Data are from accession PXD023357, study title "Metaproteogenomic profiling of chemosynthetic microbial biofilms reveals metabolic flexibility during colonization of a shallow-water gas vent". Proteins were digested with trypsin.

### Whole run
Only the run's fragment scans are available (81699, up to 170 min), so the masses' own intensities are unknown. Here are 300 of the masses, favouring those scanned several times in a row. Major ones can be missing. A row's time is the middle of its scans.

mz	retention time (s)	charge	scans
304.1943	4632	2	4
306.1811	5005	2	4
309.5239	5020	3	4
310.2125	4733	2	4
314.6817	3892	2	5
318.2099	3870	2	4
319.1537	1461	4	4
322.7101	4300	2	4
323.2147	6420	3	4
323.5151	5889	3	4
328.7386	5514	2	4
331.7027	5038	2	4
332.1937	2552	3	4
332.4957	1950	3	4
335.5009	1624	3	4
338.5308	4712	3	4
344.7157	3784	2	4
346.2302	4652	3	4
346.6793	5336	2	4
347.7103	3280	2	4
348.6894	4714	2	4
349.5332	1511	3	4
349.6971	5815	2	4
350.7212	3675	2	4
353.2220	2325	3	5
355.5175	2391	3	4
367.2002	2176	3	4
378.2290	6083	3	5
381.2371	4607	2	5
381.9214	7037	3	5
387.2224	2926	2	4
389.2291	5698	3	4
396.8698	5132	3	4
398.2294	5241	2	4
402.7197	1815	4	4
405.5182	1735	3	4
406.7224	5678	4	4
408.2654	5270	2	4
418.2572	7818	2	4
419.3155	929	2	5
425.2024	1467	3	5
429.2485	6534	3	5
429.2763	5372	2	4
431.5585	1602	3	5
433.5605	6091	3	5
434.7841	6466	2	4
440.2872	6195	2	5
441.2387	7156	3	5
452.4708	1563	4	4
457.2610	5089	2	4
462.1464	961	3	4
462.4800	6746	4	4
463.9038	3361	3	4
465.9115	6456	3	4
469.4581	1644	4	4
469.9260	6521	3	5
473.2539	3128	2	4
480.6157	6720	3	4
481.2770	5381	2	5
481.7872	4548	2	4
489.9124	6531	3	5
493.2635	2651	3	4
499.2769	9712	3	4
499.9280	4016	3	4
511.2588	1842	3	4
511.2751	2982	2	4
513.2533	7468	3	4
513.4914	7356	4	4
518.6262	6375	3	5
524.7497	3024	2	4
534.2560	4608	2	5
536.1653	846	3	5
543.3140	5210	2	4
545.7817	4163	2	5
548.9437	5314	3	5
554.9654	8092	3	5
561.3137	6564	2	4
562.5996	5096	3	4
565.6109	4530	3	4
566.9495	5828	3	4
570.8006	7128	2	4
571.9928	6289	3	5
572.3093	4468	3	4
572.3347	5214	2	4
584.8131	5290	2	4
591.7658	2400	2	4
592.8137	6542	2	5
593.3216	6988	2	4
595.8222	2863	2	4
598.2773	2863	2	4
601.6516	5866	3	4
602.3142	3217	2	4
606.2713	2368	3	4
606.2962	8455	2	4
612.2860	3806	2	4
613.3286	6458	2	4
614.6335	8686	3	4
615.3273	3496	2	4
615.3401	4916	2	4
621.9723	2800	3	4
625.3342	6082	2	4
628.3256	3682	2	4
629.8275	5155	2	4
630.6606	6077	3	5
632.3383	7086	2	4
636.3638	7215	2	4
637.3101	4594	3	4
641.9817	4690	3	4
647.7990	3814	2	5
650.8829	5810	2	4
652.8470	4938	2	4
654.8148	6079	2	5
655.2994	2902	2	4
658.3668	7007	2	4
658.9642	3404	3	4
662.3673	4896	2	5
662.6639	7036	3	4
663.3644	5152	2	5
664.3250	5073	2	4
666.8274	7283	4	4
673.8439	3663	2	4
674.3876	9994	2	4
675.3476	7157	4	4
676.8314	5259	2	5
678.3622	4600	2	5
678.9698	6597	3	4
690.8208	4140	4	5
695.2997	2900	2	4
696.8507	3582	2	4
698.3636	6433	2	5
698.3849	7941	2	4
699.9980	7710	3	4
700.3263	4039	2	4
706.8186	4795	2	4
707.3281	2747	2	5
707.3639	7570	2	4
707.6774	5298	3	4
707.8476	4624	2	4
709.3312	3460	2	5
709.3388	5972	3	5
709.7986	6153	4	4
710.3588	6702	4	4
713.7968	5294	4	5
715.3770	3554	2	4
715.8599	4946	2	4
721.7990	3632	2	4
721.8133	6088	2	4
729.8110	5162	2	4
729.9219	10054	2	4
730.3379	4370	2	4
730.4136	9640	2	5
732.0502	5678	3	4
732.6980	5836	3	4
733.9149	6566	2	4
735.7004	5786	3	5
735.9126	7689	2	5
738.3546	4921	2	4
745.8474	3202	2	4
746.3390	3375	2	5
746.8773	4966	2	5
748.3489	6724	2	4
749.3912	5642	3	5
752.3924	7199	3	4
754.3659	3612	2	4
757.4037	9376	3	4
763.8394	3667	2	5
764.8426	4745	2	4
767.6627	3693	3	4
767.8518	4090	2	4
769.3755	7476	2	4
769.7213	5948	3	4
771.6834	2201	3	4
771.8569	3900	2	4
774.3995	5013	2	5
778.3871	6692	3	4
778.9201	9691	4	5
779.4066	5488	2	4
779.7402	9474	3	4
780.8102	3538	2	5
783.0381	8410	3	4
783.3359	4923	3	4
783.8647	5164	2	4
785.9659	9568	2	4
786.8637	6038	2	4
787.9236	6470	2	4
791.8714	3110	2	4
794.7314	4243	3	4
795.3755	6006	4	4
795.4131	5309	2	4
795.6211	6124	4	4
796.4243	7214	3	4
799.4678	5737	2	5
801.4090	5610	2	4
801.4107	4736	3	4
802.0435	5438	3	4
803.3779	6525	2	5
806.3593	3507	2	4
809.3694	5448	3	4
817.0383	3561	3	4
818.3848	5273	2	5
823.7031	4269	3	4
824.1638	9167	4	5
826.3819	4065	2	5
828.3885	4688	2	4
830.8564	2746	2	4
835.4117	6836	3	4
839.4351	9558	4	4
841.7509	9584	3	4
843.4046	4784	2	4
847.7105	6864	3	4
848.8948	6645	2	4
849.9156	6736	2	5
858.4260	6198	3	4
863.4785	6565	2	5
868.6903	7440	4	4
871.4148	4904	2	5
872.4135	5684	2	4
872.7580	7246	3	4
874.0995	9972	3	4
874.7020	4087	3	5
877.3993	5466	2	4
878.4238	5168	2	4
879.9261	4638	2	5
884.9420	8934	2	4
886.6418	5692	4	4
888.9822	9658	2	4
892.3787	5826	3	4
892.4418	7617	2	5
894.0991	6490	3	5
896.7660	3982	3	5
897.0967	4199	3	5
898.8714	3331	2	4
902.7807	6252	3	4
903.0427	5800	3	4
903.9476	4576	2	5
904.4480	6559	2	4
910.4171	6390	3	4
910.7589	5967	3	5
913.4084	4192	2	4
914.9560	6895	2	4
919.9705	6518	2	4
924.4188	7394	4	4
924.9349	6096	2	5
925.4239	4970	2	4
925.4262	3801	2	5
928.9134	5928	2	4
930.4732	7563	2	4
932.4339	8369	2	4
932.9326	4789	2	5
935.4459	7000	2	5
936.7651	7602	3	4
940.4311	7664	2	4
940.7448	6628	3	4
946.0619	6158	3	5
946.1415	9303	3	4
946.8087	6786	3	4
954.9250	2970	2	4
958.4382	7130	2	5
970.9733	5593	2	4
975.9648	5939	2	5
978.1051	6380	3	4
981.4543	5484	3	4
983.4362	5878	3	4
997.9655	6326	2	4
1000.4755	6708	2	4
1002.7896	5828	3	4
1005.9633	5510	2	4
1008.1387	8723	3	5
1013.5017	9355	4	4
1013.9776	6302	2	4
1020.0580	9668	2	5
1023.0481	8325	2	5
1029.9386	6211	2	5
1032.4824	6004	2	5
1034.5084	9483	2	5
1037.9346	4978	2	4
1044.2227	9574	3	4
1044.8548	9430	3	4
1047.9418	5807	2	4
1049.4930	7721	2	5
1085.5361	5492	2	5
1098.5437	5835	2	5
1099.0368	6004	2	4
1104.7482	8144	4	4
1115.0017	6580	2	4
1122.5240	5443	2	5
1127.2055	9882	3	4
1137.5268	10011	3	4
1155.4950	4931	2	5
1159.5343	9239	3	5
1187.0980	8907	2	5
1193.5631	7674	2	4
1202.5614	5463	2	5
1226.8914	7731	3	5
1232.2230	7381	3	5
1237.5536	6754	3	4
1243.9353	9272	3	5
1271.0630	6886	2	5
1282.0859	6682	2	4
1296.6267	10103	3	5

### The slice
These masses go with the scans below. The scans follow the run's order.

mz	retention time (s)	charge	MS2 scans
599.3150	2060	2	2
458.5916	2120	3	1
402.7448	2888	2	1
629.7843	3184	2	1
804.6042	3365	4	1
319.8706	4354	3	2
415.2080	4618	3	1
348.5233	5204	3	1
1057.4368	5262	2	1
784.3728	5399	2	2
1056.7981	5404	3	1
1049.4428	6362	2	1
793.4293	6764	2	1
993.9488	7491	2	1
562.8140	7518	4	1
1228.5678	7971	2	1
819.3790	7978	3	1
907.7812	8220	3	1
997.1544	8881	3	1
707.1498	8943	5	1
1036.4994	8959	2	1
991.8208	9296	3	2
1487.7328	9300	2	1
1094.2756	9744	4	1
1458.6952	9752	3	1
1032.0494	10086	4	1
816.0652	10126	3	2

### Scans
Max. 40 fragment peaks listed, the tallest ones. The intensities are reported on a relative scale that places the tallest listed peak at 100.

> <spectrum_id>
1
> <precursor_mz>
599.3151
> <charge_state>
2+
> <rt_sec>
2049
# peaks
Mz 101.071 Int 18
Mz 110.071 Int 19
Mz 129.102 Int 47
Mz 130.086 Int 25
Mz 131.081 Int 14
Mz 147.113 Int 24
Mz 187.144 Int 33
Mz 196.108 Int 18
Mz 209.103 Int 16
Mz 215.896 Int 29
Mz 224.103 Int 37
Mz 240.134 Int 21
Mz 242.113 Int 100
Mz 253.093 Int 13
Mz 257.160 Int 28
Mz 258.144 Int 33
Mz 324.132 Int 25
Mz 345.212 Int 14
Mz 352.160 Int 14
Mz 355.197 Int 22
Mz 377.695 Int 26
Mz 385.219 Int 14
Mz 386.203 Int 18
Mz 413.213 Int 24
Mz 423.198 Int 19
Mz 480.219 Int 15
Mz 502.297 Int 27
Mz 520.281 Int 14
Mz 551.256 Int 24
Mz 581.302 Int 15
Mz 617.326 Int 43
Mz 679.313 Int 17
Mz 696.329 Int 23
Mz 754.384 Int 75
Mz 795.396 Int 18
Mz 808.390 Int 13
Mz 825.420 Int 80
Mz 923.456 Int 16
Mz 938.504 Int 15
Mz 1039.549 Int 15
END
Candidates:
1) GTTIAHDVQQK, 99%
Fragment assignments: 101.071 Imm-Q, 110.071 Imm-H, 129.102 y1-H2O, 130.086 y1-NH3, 131.081 a2, 147.113 y1, 209.103 int. AH, 242.113 b3-H2O, 253.093 int. HD, 257.160 y2-H2O, 258.144 y2-NH3, 324.132 int. AHD, 352.160 int. HDV, 355.197 b4-H2O, 377.695 y6++, 385.219 y3-H2O, 386.203 y3-NH3, 413.213 y7++, 423.198 int. AHDV, 480.219 int. HDVQ, 502.297 y4, 520.281 y9++, 581.302 b6, 617.326 y5, 696.329 b7, 754.384 y6, 795.396 b8, 808.390 y7-NH3, 825.420 y7, 923.456 b9, 938.504 y8, 1039.549 y9

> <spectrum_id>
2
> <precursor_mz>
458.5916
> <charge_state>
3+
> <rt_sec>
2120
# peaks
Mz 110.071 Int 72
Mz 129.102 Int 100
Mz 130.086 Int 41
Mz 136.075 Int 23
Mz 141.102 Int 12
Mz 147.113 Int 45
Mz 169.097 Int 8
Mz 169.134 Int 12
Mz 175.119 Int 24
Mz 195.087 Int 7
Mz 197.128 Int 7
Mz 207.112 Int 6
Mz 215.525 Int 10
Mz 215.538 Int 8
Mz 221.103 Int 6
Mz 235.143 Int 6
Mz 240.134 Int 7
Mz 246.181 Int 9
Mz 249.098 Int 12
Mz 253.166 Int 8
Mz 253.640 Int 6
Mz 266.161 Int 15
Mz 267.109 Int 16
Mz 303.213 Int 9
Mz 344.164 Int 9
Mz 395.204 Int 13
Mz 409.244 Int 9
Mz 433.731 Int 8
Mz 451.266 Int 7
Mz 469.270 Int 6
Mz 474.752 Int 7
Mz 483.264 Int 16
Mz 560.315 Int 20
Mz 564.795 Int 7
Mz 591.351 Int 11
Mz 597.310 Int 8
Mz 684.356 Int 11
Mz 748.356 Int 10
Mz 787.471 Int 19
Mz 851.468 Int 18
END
Candidates:
1) KEHKPVM(+15.99)VYVK, 99%
Fragment assignments: 110.071 Imm-H, 129.102 y1-H2O, 130.086 y1-NH3, 136.075 Imm-Y, 147.113 y1, 169.134 int. PV-CO, 197.128 int. PV, 240.134 b2-H2O, 246.181 y2, 249.098 int. EH-H2O, 253.640 b4-NH3++, 266.161 int. HK, 267.109 int. EH, 344.164 int. PVM(+15.99), 395.204 b3, 409.244 y3, 433.731 b7++, 474.752 b8-NH3++, 483.264 b8++, 564.795 b9++, 591.351 y5-CH4SO, 787.471 y7-CH4SO, 851.468 y7

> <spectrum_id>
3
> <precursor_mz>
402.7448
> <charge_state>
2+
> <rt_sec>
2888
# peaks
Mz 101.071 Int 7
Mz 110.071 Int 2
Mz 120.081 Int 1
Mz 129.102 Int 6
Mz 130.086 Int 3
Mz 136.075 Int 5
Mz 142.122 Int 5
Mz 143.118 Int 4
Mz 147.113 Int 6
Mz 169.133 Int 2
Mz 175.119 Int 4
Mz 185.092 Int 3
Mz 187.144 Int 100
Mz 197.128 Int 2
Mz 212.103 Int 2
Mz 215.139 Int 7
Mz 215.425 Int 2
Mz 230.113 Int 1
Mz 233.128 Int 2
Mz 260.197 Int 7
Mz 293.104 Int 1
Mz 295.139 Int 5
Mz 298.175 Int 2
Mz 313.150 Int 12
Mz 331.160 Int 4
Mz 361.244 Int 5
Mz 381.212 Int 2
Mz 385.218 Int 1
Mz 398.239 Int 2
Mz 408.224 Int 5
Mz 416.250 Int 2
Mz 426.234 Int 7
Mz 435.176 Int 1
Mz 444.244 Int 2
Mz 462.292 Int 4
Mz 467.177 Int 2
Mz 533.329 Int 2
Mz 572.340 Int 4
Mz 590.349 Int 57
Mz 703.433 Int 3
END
Candidates:
1) TIGATTLK, 99%
Fragment assignments: 129.102 y1-H2O, 130.086 y1-NH3, 147.113 y1, 187.144 a2, 197.128 b2-H2O, 212.103 int. GAT-H2O, 215.139 b2, 230.113 int. GAT, 260.197 y2, 331.160 int. GATT, 361.244 y3, 416.250 a5, 426.234 b5-H2O, 444.244 b5, 462.292 y4, 533.329 y5, 572.340 y6-H2O, 590.349 y6, 703.433 y7

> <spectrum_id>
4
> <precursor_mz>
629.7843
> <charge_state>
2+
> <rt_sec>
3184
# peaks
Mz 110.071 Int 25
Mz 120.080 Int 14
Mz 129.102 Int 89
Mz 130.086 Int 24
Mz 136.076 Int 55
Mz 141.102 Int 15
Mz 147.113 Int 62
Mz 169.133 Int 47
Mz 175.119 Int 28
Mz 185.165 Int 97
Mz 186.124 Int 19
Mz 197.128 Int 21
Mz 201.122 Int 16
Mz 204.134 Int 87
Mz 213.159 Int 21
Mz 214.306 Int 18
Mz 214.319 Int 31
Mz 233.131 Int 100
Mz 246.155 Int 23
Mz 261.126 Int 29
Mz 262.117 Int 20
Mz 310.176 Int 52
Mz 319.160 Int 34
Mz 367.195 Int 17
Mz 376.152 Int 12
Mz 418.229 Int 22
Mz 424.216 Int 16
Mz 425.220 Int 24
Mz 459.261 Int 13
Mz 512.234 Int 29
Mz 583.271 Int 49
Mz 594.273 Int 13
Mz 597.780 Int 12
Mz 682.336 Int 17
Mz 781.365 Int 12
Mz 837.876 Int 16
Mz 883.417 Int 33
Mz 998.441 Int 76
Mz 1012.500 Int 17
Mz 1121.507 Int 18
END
Candidates:
1) M(+15.99)LDSNVASDYK, 99%
Fragment assignments: 129.102 y1-H2O, 130.086 y1-NH3, 136.076 Imm-Y, 147.113 y1, 197.128 b2-CH4SO, 233.131 a2, 261.126 b2, 310.176 y2, 376.152 b3, 512.234 y4, 583.271 y5, 682.336 y6, 883.417 y8, 998.441 y9

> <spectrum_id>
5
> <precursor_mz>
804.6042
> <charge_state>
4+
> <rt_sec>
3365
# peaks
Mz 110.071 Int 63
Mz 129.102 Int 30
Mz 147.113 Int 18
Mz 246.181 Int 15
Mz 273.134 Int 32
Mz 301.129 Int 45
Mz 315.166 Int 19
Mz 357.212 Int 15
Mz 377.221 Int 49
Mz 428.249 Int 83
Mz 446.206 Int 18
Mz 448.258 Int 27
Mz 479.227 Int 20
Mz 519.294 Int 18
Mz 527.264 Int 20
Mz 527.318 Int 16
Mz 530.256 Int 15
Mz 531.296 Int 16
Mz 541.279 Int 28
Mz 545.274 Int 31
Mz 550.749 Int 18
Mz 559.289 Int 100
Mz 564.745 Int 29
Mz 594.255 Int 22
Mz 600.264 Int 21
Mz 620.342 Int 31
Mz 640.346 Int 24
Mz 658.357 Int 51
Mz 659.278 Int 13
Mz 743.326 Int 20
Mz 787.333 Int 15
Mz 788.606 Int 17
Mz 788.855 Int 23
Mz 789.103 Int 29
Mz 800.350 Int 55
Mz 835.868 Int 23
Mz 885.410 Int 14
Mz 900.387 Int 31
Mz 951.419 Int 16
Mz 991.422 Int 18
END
Candidates:
1) HYDSGVQFGHAGASANSETETAEYKN(+0.98)NAMK, 45%
2) HYDSGVQFGHAGASANSETETAEYKNN(+0.98)AMK, 35%
The doubt is over which residue is modified.
Fragment assignments (top candidate): 110.071 Imm-H, 129.102 y1-H2O, 147.113 y1, 273.134 a2, 301.129 b2, 446.206 y4-NH3, 564.745 b10++, 600.264 b11++, 659.278 b6, 743.326 b15++, 787.333 b7, 800.350 b16++, 991.422 b9

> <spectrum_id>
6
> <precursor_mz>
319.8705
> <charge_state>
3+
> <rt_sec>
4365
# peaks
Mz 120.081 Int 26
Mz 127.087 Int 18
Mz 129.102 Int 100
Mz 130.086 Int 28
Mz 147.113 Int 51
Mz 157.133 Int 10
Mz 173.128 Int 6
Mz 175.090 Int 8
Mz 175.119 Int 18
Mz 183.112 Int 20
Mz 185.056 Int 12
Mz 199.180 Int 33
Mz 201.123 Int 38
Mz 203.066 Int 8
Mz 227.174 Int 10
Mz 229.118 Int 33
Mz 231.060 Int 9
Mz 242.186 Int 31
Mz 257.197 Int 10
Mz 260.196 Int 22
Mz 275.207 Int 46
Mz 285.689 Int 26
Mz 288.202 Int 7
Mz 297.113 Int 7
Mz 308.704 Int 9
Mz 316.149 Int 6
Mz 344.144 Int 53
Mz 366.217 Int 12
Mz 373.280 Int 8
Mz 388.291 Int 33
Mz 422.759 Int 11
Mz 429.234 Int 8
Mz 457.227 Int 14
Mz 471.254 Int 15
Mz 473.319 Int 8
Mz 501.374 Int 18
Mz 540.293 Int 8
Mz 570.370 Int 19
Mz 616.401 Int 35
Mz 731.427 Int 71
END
Candidates:
1) ILDDIIKK, 99%
Fragment assignments: 129.102 y1-H2O, 130.086 y1-NH3, 147.113 y1, 199.180 a2, 201.123 int. LD-CO, 203.066 int. DD-CO, 227.174 b2, 229.118 int. LD, 231.060 int. DD, 242.186 int. IK, 257.197 y2-H2O, 275.207 y2, 308.704 y5++, 344.144 int. LDD, 366.217 y6++, 388.291 y3, 422.759 y7++, 429.234 a4, 457.227 b4, 501.374 y4, 616.401 y5, 731.427 y6

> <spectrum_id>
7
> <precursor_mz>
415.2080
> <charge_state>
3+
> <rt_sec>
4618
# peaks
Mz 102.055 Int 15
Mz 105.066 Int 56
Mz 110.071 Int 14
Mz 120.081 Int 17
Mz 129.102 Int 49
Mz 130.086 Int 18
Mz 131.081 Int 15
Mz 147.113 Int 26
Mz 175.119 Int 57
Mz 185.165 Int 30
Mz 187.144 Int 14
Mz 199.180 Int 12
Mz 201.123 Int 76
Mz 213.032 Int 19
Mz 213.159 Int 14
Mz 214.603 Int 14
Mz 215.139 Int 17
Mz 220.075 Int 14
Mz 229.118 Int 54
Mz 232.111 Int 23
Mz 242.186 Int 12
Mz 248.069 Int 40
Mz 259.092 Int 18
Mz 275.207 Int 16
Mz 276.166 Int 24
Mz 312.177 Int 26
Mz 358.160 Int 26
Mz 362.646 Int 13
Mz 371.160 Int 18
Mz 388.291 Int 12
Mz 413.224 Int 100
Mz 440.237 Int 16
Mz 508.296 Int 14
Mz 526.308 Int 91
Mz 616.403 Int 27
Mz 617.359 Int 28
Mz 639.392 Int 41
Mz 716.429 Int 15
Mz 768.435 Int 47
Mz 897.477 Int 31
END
Candidates:
1) METNELKHGGK, 90%
Fragment assignments: 102.055 Imm-E, 110.071 Imm-H, 129.102 y1-H2O, 130.086 y1-NH3, 131.081 y3++, 147.113 y1, 526.308 y5, 639.392 y6, 768.435 y7

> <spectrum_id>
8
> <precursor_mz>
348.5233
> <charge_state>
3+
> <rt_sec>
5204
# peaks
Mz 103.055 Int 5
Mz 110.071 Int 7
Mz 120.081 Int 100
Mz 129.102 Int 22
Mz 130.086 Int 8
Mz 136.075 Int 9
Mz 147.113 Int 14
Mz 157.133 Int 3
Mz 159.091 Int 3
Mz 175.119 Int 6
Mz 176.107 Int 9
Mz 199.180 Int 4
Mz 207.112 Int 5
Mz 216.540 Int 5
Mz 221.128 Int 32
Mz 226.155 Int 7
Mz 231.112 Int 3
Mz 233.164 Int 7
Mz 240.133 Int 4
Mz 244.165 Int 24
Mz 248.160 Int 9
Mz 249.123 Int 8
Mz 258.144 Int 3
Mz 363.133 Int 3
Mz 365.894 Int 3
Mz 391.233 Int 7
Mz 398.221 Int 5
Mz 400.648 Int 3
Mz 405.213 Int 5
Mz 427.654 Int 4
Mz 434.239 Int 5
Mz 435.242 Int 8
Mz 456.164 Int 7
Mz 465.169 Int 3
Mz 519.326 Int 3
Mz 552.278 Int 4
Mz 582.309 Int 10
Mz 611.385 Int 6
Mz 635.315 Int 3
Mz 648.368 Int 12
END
Candidates:
1) FTFEKFPK, 99%
Fragment assignments: 120.081 Imm-F, 129.102 y1-H2O, 130.086 y1-NH3, 147.113 y1, 221.128 a2, 226.155 y2-H2O, 231.112 b2-H2O, 240.133 int. EK-H2O, 244.165 y2, 249.123 b2, 258.144 int. EK, 391.233 y3, 398.221 y6++, 405.213 int. FEK, 519.326 y4, 552.278 int. FEKF, 635.315 b5-H2O, 648.368 y5

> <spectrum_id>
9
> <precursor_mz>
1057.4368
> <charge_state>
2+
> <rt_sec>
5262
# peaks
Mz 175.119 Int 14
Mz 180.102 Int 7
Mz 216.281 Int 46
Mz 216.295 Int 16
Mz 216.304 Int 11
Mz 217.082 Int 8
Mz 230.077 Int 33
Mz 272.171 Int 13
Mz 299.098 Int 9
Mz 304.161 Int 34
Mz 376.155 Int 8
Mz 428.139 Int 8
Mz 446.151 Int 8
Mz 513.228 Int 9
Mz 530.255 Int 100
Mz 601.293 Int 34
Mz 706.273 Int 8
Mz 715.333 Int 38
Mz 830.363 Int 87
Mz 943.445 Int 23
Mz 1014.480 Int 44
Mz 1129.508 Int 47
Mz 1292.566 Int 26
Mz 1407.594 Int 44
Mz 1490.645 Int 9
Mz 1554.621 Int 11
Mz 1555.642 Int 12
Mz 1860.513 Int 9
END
Candidates:
1) NDSELM(+15.99)DYDAIDNAPEER picked at isotope +1, 99%
Fragment assignments: 175.119 y1, 217.082 int. SE, 230.077 b2, 299.098 b3-H2O, 304.161 y2, 376.155 int. LM(+15.99)D, 428.139 b4-H2O, 446.151 b4, 513.228 y4-NH3, 530.255 y4, 601.293 y5, 706.273 b6, 715.333 y6, 830.363 y7, 943.445 y8, 1014.480 y9, 1129.508 y10, 1292.566 y11, 1407.594 y12, 1490.645 y13-CH4SO, 1554.621 y13

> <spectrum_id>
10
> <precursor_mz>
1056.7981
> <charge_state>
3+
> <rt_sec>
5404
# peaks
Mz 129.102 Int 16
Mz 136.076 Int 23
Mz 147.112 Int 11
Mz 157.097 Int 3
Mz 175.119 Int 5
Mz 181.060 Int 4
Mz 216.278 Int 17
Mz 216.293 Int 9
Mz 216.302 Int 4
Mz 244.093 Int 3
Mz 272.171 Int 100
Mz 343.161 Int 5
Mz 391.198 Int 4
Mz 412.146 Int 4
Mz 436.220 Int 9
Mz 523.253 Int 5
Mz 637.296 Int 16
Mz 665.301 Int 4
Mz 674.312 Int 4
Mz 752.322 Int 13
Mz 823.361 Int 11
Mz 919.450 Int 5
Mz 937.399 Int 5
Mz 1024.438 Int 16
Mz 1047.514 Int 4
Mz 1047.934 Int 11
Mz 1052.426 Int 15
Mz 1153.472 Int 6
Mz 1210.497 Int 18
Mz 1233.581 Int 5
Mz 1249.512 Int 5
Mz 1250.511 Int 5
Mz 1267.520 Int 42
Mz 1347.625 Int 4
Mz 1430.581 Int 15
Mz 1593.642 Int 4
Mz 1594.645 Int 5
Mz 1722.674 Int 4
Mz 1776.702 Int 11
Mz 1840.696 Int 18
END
Candidates: not identified

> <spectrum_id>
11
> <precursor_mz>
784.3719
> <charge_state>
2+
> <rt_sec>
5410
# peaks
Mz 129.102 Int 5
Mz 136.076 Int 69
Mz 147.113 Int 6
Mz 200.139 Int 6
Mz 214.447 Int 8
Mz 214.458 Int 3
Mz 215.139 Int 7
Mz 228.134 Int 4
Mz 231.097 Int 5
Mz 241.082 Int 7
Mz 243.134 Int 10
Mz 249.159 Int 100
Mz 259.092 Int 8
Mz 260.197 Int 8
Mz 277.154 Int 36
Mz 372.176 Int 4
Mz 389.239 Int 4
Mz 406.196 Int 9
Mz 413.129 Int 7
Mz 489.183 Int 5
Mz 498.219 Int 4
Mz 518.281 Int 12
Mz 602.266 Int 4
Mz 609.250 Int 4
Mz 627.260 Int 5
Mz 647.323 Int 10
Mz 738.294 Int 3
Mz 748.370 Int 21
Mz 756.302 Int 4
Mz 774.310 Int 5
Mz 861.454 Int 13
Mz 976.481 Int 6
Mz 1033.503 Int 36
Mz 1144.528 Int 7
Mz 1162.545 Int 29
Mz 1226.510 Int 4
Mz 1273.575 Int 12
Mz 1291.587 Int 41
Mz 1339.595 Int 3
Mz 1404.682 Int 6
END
Candidates:
1) YLEEGDLSE(+14.02)EEIK, 55%
Fragment assignments: 129.102 y1-H2O, 136.076 Imm-Y, 147.113 y1, 215.139 int. LE-CO, 231.097 int. SE(+14.02), 241.082 int. EE-H2O, 243.134 int. LE, 249.159 a2, 259.092 int. EE, 260.197 y2, 277.154 b2, 372.176 int. LEE, 389.239 y3, 406.196 b3, 489.183 int. SE(+14.02)EE, 518.281 y4, 748.370 y6, 861.454 y7, 976.481 y8, 1033.503 y9, 1144.528 y10-H2O, 1162.545 y10, 1273.575 y11-H2O, 1291.587 y11, 1404.682 y12

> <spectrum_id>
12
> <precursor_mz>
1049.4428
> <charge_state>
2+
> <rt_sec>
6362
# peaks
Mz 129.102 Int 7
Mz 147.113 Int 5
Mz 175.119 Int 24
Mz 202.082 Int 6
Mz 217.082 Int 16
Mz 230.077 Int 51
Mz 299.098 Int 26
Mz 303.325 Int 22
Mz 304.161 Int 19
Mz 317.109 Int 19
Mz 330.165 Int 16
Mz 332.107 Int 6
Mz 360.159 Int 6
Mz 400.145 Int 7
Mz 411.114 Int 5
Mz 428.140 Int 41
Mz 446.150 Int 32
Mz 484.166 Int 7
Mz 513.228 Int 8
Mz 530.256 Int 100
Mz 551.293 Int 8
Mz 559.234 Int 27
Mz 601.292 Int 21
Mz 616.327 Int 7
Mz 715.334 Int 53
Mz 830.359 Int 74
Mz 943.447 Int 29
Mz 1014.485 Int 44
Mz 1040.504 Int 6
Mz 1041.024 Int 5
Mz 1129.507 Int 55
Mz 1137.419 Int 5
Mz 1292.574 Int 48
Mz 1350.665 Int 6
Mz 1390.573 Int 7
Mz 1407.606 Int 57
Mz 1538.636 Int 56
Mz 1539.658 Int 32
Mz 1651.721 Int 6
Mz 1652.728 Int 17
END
Candidates:
1) NDSELMDYDAIDNAPEER picked at isotope +1, 99%
Fragment assignments: 175.119 y1, 202.082 a2, 217.082 int. SE, 230.077 b2, 299.098 b3-H2O, 304.161 y2, 317.109 b3, 330.165 int. SEL, 332.107 int. DSE, 360.159 int. LMD, 428.140 b4-H2O, 446.150 b4, 513.228 y4-NH3, 530.256 y4, 559.234 b5, 601.292 y5, 715.334 y6, 830.359 y7, 943.447 y8, 1014.485 y9, 1129.507 y10, 1292.574 y11, 1390.573 y12-NH3, 1407.606 y12, 1538.636 y13, 1651.721 y14, 1652.728 y14 M+1

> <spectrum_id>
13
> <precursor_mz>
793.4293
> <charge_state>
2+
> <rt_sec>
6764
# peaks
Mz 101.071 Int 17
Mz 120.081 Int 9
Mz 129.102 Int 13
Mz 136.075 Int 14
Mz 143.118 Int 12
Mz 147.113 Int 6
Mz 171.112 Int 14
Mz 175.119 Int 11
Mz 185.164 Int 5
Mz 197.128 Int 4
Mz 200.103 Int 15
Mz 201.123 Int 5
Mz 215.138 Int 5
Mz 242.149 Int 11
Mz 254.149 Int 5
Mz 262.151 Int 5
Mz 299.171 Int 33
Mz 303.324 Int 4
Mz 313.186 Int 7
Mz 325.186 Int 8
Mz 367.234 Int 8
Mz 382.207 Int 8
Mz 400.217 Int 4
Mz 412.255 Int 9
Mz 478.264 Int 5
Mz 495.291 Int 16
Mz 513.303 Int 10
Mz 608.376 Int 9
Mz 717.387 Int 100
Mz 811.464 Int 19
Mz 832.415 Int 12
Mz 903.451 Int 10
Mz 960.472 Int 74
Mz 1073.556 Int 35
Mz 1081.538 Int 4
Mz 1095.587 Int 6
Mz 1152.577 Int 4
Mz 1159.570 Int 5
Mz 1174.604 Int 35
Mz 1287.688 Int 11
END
Candidates:
1) GLQLTIGADPTGTVSR, 99%
Fragment assignments: 101.071 Imm-Q, 143.118 a2, 171.112 b2, 175.119 y1, 197.128 int. LT-H2O, 201.123 int. TV, 215.138 int. LT, 242.149 int. LQ, 262.151 y2, 299.171 b3, 412.255 b4, 495.291 b5-H2O, 513.303 b5, 608.376 b6-H2O, 717.387 y7, 832.415 y8, 903.451 y9, 960.472 y10, 1073.556 y11, 1174.604 y12, 1287.688 y13

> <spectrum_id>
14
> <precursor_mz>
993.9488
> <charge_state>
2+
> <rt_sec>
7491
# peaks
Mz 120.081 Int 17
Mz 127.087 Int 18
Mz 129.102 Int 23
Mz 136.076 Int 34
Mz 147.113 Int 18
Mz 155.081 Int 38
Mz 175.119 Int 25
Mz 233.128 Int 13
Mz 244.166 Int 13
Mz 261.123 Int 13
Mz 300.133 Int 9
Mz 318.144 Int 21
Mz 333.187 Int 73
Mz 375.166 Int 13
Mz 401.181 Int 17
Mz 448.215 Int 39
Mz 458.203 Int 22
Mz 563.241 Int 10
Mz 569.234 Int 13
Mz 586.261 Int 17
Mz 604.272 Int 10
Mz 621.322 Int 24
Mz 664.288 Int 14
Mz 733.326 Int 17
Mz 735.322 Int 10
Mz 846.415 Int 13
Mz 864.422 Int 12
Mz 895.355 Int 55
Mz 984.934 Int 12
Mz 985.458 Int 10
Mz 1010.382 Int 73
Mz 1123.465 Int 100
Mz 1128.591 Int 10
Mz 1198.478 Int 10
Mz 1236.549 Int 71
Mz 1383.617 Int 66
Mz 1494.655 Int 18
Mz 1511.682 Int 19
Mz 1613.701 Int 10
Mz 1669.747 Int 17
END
Candidates:
1) GPYGTQFIIDC(+57.02)ATDN(+0.98)GTR, 99%
Fragment assignments: 120.081 Imm-F, 127.087 a2, 136.076 Imm-Y, 155.081 b2, 175.119 y1, 233.128 int. PY-CO, 261.123 int. PY, 300.133 b3-H2O, 318.144 b3, 333.187 y3, 375.166 b4, 448.215 y4, 458.203 b5-H2O, 563.241 y5, 586.261 b6-H2O, 604.272 b6, 664.288 y6, 733.326 b7-H2O, 735.322 y7, 846.415 b8-H2O, 864.422 b8, 895.355 y8, 984.934 p-H2O++, 1010.382 y9, 1123.465 y10, 1236.549 y11, 1383.617 y12, 1494.655 y13-NH3, 1511.682 y13, 1669.747 y15

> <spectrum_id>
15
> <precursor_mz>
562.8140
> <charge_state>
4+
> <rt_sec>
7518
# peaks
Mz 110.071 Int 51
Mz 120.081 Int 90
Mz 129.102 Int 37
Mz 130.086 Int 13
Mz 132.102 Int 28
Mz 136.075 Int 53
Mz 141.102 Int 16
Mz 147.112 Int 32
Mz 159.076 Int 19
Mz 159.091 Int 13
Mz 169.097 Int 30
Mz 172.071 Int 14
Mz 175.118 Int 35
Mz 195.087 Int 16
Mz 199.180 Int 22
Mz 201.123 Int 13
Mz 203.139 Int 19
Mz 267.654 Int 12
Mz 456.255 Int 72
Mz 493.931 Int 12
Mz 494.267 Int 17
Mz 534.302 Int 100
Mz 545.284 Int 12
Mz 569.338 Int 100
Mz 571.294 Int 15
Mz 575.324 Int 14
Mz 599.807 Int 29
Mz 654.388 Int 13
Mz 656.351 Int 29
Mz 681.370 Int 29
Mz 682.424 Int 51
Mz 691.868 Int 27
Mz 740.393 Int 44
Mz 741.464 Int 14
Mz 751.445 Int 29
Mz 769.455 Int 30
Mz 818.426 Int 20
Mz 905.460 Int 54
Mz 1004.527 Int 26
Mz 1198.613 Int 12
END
Candidates: not identified

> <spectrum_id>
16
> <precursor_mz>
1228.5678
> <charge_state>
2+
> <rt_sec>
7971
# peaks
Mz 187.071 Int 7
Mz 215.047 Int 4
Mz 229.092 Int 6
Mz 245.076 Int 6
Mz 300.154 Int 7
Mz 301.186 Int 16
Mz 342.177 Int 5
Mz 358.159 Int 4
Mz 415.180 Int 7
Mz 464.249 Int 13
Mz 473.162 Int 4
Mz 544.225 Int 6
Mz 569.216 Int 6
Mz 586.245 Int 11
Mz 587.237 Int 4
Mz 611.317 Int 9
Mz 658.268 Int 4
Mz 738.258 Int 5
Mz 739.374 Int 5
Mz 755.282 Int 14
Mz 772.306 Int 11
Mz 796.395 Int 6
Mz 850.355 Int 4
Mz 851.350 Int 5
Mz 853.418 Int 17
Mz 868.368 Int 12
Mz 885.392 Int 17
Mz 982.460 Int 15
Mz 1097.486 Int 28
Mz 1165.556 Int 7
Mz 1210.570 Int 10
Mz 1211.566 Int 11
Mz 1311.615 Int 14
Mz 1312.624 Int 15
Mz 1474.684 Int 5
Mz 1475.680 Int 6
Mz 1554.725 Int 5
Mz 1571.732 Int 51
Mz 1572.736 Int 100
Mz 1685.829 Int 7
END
Candidates:
1) DALDENNLPYTIDEGGGAFYGPK, 99%
Fragment assignments: 187.071 b2, 229.092 int. NN, 245.076 int. DE, 300.154 b3, 301.186 y3, 342.177 int. NNL, 358.159 int. LDE, 415.180 b4, 464.249 y4, 473.162 int. DENN, 544.225 b5, 611.317 y5, 658.268 b6, 739.374 y7, 755.282 b7-NH3, 772.306 b7, 796.395 y8, 853.418 y9, 868.368 b8-NH3, 885.392 b8, 1097.486 y11, 1210.570 y12, 1211.566 y12 M+1, 1311.615 y13, 1312.624 y13 M+1, 1571.732 y15

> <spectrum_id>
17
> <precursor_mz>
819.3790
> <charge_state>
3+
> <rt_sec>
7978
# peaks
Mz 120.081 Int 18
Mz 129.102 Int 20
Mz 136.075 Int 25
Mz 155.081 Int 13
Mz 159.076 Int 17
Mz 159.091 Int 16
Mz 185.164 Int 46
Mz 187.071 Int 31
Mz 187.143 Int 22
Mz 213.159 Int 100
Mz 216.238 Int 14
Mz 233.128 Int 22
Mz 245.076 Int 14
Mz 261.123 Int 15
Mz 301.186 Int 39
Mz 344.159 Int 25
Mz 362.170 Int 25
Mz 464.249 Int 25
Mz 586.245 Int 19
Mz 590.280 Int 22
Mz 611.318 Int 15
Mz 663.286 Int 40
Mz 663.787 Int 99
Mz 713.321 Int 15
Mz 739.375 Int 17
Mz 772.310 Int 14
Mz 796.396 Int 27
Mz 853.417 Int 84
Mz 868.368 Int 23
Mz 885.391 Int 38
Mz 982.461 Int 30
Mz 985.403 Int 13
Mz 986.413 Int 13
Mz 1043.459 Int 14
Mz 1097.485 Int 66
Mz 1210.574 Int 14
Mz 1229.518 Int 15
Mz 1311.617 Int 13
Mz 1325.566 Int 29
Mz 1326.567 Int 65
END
The same neutral mass as scan 16, in a different charge state and at about the same time. Shared peaks include that scan's y4, y5, y7, y8, y9, y11, y12 and y13.
Candidates:
1) DALDENNLPYTIDEGGGAFYGPK, 99%
Fragment assignments: 120.081 Imm-F, 129.102 y1-H2O, 136.075 Imm-Y, 155.081 int. GP, 159.076 a2, 187.071 b2, 233.128 int. PY-CO, 245.076 int. DE, 261.123 int. PY, 301.186 y3, 344.159 int. PYT-H2O, 362.170 int. PYT, 464.249 y4, 590.280 int. PYTID, 611.318 y5, 739.375 y7, 772.310 b7, 796.396 y8, 853.417 y9, 868.368 b8-NH3, 885.391 b8, 1097.485 y11, 1210.574 y12, 1229.518 b11-NH3, 1311.617 y13

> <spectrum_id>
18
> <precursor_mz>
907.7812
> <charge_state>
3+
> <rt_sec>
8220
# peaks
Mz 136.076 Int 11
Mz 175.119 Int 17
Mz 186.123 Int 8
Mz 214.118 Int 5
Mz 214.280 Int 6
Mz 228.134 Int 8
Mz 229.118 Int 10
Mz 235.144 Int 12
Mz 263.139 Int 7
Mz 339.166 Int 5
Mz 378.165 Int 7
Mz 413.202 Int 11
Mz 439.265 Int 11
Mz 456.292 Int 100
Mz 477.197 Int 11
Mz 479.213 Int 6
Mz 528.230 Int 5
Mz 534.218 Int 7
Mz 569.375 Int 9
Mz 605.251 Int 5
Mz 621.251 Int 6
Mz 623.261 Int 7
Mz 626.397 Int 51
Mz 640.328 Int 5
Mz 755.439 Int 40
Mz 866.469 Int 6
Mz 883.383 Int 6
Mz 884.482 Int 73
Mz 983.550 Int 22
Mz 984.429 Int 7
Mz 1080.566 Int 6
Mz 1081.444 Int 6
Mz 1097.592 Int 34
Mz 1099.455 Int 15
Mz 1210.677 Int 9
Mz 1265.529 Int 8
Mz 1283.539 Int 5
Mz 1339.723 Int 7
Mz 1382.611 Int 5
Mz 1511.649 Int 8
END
Candidates:
1) VYDTSGPYTDPTVEINVDEGIPAIR, 99%
Fragment assignments: 136.076 Imm-Y, 175.119 y1, 186.123 int. NV-CO, 214.118 int. NV, 228.134 int. IN, 229.118 int. VE, 235.144 a2, 263.139 b2, 378.165 b3, 413.202 int. DPTV, 439.265 y4-NH3, 456.292 y4, 477.197 int. PYTD, 479.213 b4, 569.375 y5, 605.251 b6-H2O, 623.261 b6, 626.397 y6, 755.439 y7, 883.383 b8, 984.429 b9, 1081.444 b10-H2O, 1099.455 b10

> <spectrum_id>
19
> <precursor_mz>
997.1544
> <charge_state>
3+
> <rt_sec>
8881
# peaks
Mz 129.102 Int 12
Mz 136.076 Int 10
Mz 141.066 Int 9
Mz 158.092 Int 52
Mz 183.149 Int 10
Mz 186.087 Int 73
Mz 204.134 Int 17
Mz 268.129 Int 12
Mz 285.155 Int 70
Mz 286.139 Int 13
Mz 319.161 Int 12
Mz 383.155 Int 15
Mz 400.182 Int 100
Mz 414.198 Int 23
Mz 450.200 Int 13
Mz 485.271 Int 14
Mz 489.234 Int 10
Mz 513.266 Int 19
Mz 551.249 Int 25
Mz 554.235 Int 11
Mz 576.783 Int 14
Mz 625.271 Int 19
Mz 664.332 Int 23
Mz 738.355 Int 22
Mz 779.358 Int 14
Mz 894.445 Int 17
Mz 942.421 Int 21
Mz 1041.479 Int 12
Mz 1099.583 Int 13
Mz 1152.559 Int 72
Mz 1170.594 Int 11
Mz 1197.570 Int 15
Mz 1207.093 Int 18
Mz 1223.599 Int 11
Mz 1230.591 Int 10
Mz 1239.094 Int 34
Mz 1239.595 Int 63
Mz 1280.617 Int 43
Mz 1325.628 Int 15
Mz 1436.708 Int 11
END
Candidates:
1) NAVDIPGFDHALGVM(+15.99)GVGAPLYDLTMDGK, 98%
Fragment assignments: 129.102 y1-H2O, 136.076 Imm-Y, 158.092 a2, 186.087 b2, 204.134 y2, 268.129 b3-NH3, 285.155 b3, 286.139 int. AVD, 319.161 y3, 383.155 b4-NH3, 400.182 b4, 450.200 y4, 485.271 a5, 489.234 int. PLYD, 513.266 b5, 551.249 y5, 554.235 int. PGFDH, 576.783 y10++, 625.271 int. PGFDHA, 664.332 y6, 779.358 y7, 942.421 y8, 1152.559 y10, 1207.093 y24-CH4SO++, 1223.599 y11, 1230.591 y24-NH3++, 1239.094 y24++, 1239.595 y24++ M+1, 1280.617 y12, 1436.708 y14

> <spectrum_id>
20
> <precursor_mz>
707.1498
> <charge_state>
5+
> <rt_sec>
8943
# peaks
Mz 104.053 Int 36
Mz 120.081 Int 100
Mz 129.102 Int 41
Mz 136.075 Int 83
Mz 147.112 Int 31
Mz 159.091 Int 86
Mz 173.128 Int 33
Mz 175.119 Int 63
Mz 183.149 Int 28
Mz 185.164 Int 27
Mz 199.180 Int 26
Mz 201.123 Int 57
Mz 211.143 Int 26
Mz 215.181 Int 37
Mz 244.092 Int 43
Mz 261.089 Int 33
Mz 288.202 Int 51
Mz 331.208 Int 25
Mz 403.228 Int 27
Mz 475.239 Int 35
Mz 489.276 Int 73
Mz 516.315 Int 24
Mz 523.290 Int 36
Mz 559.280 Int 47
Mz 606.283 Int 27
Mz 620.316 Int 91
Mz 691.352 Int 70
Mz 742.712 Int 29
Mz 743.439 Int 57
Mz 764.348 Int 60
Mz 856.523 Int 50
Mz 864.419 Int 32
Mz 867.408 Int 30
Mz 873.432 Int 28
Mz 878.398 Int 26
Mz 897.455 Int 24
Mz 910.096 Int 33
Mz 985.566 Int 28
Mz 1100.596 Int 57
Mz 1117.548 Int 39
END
Candidates:
1) RGNFMGTWDQIIVNSLR(+14.02)EEH(+15.99)DAQIAMSAGVR, 10%
2) RGNFMGTW(+15.99)DQIIVNSLR(+14.02)EEHDAQIAMSAGVR, 5%
3) RGNFM(+15.99)GTWDQIIVNSLR(+14.02)EEHDAQIAMSAGVR, 5%
4) RGNFMGTWD(+14.02)QIIVNSLREEHDAQIAM(+15.99)SAGVR, 5%
The doubt is over which residue is modified.
Fragment assignments (top candidate): 104.053 Imm-M, 120.081 Imm-F, 159.091 Imm-W, 173.128 int. SL-CO, 175.119 y1, 201.123 int. SL, 244.092 int. DQ, 331.208 y3, 475.239 b4, 489.276 y5, 606.283 b5, 620.316 y6, 691.352 y7, 742.712 y20+++, 764.348 b7, 867.408 b22+++, 910.096 b23+++

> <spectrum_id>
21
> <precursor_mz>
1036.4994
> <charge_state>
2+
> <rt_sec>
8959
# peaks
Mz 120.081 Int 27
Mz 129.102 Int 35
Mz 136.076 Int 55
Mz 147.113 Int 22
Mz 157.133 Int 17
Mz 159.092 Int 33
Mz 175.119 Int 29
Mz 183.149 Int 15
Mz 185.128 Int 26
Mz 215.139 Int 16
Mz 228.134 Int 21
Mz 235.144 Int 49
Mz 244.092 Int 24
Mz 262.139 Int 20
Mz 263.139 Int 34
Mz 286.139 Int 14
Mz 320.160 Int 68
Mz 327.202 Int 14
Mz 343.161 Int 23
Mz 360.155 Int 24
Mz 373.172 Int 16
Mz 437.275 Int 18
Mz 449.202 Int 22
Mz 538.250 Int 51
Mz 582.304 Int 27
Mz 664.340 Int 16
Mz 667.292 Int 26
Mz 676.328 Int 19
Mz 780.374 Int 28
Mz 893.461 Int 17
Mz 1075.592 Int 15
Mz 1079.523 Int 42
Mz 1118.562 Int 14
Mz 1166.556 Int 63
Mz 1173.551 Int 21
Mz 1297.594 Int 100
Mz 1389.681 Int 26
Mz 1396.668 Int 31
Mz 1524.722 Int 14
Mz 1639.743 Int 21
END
Candidates:
1) VYGLDQVM(+15.99)AGELLEFEDK, 99%
Fragment assignments: 120.081 Imm-F, 129.102 y1-H2O, 136.076 Imm-Y, 147.113 y1, 228.134 int. QV, 235.144 a2, 244.092 int. DQ, 262.139 y2, 263.139 b2, 286.139 int. GLD, 320.160 b3, 343.161 int. DQV, 373.172 y3-H2O, 449.202 int. YGLD, 538.250 y4, 667.292 y5, 676.328 b6, 780.374 y6, 893.461 y7, 1079.523 y9, 1297.594 y11, 1396.668 y12, 1524.722 y13, 1639.743 y14

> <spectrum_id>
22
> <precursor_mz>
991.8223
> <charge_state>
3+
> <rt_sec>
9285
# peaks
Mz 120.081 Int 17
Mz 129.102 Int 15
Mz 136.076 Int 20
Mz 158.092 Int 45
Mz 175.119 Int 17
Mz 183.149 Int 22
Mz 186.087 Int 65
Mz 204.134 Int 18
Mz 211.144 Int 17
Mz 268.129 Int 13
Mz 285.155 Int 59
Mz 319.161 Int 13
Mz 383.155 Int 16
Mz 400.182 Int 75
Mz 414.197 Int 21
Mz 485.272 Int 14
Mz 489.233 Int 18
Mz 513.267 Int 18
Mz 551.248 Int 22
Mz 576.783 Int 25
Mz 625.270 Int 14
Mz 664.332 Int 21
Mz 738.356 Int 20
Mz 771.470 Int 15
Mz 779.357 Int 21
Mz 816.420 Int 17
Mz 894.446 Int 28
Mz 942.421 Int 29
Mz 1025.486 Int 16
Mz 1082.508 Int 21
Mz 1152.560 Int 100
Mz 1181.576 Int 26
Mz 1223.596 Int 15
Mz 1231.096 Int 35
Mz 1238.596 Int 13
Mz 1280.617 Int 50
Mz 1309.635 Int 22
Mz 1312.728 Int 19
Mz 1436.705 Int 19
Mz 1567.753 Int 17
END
Relative to scan 19, the neutral mass is about 16.00 Da lighter. The peaks in common include scan 19's y6, y7, y8, y10, y10++, y11, y12 and y14. Moved by the same mass, divided by the ion's charge: that scan's y24++ to 1231.096.
Candidates:
1) NAVDIPGFDHALGVMGVGAPLYDLTMDGK, 99%
Fragment assignments: 120.081 Imm-F, 129.102 y1-H2O, 136.076 Imm-Y, 158.092 a2, 183.149 int. IP-CO, 186.087 b2, 204.134 y2, 211.144 int. IP, 268.129 b3-NH3, 285.155 b3, 319.161 y3, 383.155 b4-NH3, 400.182 b4, 485.272 a5, 489.233 int. PLYD, 513.267 b5, 551.248 y5, 576.783 y10++, 625.270 int. PGFDHA, 664.332 y6, 779.357 y7, 942.421 y8, 1152.560 y10, 1223.596 y11, 1231.096 y24++, 1280.617 y12, 1436.705 y14, 1567.753 y15

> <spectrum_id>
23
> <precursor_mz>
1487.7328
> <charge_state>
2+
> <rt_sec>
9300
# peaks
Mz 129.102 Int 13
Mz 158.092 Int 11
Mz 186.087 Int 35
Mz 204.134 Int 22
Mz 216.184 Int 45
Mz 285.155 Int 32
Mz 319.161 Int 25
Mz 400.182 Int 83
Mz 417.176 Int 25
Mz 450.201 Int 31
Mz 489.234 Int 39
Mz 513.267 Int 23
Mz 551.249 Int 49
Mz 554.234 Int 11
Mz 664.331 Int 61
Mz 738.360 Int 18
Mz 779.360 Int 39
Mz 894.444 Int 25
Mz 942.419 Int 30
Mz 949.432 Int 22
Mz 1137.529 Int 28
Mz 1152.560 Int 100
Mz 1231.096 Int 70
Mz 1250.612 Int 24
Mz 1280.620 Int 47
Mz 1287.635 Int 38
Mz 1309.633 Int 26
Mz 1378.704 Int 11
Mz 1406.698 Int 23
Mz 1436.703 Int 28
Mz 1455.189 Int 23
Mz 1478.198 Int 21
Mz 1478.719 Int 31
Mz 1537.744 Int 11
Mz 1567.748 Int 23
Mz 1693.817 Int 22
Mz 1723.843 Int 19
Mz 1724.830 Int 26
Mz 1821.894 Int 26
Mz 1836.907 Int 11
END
Candidates:
1) NAVDIPGFDHALGVMGVGAPLYDLTMDGK picked at isotope +1, 99%
Fragment assignments: 129.102 y1-H2O, 158.092 a2, 186.087 b2, 204.134 y2, 285.155 b3, 319.161 y3, 400.182 b4, 417.176 int. PGFD, 450.201 y4, 489.234 int. PLYD, 513.267 b5, 551.249 y5, 554.234 int. PGFDH, 664.331 y6, 779.360 y7, 942.419 y8, 1137.529 b11, 1152.560 y10, 1231.096 y24++, 1250.612 b12, 1280.620 y12, 1287.635 y25++, 1378.704 a14, 1406.698 b14, 1436.703 y14, 1478.719 p-NH3++, 1537.744 b15, 1567.748 y15, 1723.843 y17, 1821.894 b19, 1836.907 y18

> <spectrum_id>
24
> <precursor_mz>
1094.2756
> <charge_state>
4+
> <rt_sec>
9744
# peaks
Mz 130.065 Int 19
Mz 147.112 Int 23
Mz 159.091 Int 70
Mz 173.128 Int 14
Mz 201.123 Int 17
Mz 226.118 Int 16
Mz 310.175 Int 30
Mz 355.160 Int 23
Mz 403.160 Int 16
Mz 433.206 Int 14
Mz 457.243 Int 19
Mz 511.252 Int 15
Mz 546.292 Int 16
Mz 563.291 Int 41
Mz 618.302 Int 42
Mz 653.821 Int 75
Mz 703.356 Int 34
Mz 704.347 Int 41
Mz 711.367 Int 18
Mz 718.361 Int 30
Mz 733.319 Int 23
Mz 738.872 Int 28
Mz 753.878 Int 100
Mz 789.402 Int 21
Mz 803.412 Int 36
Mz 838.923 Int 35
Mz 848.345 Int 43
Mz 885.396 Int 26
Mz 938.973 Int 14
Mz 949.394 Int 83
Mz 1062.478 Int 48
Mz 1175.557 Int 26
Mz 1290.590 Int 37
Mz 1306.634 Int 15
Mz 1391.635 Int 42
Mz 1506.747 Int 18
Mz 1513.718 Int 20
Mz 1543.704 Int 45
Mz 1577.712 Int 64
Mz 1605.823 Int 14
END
Candidates:
1) VVP(+15.99)QDGVPREEAAAAVAAESSTGTWTTVWTDLLTDM(+15.99)EFYK, 30%
Fragment assignments: 147.112 y1, 159.091 Imm-W, 173.128 int. TV-CO, 201.123 int. TV, 310.175 y2, 403.160 int. WTD, 457.243 y3, 711.367 b7, 718.361 b14++, 733.319 y5, 753.878 b15++, 803.412 b16++, 838.923 b17++, 848.345 y6, 885.396 y7-CH4SO, 938.973 b19++, 949.394 y7, 1062.478 y8, 1175.557 y9, 1290.590 y10, 1391.635 y11, 1506.747 b15, 1513.718 y12-CH4SO, 1577.712 y12, 1605.823 b16

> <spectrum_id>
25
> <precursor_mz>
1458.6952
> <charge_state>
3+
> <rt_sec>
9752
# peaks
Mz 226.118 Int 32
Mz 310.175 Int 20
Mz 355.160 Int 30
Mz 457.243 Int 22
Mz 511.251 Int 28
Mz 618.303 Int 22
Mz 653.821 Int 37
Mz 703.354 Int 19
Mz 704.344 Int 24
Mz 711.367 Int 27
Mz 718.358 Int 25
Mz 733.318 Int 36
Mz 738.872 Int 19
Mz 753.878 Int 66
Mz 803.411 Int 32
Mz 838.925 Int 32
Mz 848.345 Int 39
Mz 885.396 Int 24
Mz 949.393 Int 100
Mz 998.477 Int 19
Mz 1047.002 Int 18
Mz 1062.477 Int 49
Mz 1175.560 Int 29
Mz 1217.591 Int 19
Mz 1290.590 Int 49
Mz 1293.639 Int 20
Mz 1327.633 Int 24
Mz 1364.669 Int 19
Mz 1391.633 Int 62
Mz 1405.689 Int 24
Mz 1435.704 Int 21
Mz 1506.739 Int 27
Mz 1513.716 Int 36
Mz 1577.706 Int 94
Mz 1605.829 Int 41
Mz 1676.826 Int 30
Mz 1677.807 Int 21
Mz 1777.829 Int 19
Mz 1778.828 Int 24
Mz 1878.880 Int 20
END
Candidates:
1) VVP(+15.99)QDGVPREEAAAAVAAESSTGTWTTVWTDLLTDM(+15.99)EFYK, 30%
Fragment assignments: 310.175 y2, 457.243 y3, 711.367 b7, 718.358 b14++, 733.318 y5, 753.878 b15++, 803.411 b16++, 838.925 b17++, 848.345 y6, 885.396 y7-CH4SO, 949.393 y7, 998.477 y8-CH4SO, 1062.477 y8, 1175.560 y9, 1290.590 y10, 1293.639 b12, 1327.633 y11-CH4SO, 1364.669 b13, 1391.633 y11, 1435.704 b14, 1506.739 b15, 1513.716 y12-CH4SO, 1577.706 y12, 1605.829 b16, 1777.829 y14, 1778.828 y14 M+1, 1878.880 y15

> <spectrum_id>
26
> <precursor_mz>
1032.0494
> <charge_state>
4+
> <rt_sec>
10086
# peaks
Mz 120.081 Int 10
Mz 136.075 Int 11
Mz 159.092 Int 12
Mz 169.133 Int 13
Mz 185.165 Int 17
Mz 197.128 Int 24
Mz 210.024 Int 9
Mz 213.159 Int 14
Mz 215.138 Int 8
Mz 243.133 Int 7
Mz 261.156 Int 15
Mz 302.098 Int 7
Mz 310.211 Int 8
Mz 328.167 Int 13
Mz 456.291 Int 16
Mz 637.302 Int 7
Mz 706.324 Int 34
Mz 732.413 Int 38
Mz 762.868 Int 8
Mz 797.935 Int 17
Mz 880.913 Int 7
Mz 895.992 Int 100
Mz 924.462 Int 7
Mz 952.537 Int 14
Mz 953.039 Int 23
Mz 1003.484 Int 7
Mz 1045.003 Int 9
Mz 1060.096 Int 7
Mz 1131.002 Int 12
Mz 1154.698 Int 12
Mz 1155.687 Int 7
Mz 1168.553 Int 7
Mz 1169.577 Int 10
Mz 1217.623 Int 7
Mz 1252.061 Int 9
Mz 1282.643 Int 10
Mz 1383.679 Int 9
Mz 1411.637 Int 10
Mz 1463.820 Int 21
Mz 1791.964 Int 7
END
Candidates:
1) VIESFLNSGNRPEWMMLTILPVMPPDLRPLVSLDGGK picked at isotope +3, 90%
Fragment assignments: 120.081 Imm-F, 159.092 Imm-W, 169.133 int. PV-CO, 185.165 a2, 197.128 int. PV, 213.159 b2, 215.138 int. LT, 243.133 int. IE, 261.156 y3, 310.211 int. LPV, 328.167 int. PVM, 637.302 int. PVMPPD, 732.413 y14++, 797.935 y15++, 895.992 y17++, 952.537 y18++, 953.039 y18++ M+1, 1045.003 b18-NH3++, 1154.698 y11, 1217.623 b11, 1463.820 y14

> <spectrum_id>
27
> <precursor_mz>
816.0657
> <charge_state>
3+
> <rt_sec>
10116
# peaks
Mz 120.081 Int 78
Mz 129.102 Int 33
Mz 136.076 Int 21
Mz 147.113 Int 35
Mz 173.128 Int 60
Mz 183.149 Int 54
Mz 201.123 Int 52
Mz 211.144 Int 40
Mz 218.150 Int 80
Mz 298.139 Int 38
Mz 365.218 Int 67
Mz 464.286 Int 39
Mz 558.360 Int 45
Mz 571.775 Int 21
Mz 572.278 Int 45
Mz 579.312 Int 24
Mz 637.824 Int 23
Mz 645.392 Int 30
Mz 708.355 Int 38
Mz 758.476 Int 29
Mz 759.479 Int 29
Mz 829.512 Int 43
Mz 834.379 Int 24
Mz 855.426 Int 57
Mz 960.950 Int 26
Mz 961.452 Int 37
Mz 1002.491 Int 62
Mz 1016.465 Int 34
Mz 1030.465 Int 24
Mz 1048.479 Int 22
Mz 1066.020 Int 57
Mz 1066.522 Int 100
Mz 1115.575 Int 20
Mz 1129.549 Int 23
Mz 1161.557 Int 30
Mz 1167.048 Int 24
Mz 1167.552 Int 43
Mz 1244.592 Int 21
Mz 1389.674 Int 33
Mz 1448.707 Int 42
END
Candidates:
1) ISDPIMFGHGFEIFFEDVFAK, 99%
Fragment assignments: 120.081 Imm-F, 129.102 y1-H2O, 147.113 y1, 173.128 a2, 183.149 int. PI-CO, 201.123 b2, 211.144 int. PI, 218.150 y2, 298.139 b3-H2O, 365.218 y3, 464.286 y4, 579.312 y5, 708.355 y6, 855.426 y7, 960.950 y16++, 961.452 y16++ M+1, 1002.491 y8, 1066.020 y18++, 1066.522 y18++ M+1, 1115.575 y9, 1167.048 y20++, 1167.552 y20++ M+1, 1448.707 y12

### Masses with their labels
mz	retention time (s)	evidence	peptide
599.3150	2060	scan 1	GTTIAHDVQQK
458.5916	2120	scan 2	KEHKPVM(+15.99)VYVK
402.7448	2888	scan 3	TIGATTLK
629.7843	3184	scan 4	M(+15.99)LDSNVASDYK
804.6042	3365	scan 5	HYDSGVQFGHAGASANSETETAEYKN(+0.98)NAMK (only a guess)
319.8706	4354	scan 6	ILDDIIKK
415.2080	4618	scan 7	METNELKHGGK
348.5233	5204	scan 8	FTFEKFPK
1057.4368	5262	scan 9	NDSELM(+15.99)DYDAIDNAPEER picked at isotope +1
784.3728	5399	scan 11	YLEEGDLSE(+14.02)EEIK (uncertain)
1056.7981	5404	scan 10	not assigned
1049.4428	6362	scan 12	NDSELMDYDAIDNAPEER picked at isotope +1
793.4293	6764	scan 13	GLQLTIGADPTGTVSR
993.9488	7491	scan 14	GPYGTQFIIDC(+57.02)ATDN(+0.98)GTR
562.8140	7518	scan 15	not assigned
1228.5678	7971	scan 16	DALDENNLPYTIDEGGGAFYGPK
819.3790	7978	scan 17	DALDENNLPYTIDEGGGAFYGPK
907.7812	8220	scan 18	VYDTSGPYTDPTVEINVDEGIPAIR
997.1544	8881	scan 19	NAVDIPGFDHALGVM(+15.99)GVGAPLYDLTMDGK
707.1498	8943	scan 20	RGNFMGTWDQIIVNSLR(+14.02)EEH(+15.99)DAQIAMSAGVR (only a guess)
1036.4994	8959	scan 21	VYGLDQVM(+15.99)AGELLEFEDK
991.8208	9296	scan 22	NAVDIPGFDHALGVMGVGAPLYDLTMDGK
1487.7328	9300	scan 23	NAVDIPGFDHALGVMGVGAPLYDLTMDGK picked at isotope +1
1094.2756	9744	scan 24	VVP(+15.99)QDGVPREEAAAAVAAESSTGTWTTVWTDLLTDM(+15.99)EFYK (only a guess)
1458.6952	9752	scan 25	VVP(+15.99)QDGVPREEAAAAVAAESSTGTWTTVWTDLLTDM(+15.99)EFYK (only a guess)
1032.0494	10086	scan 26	VIESFLNSGNRPEWMMLTILPVMPPDLRPLVSLDGGK picked at isotope +3
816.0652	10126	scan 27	ISDPIMFGHGFEIFFEDVFAK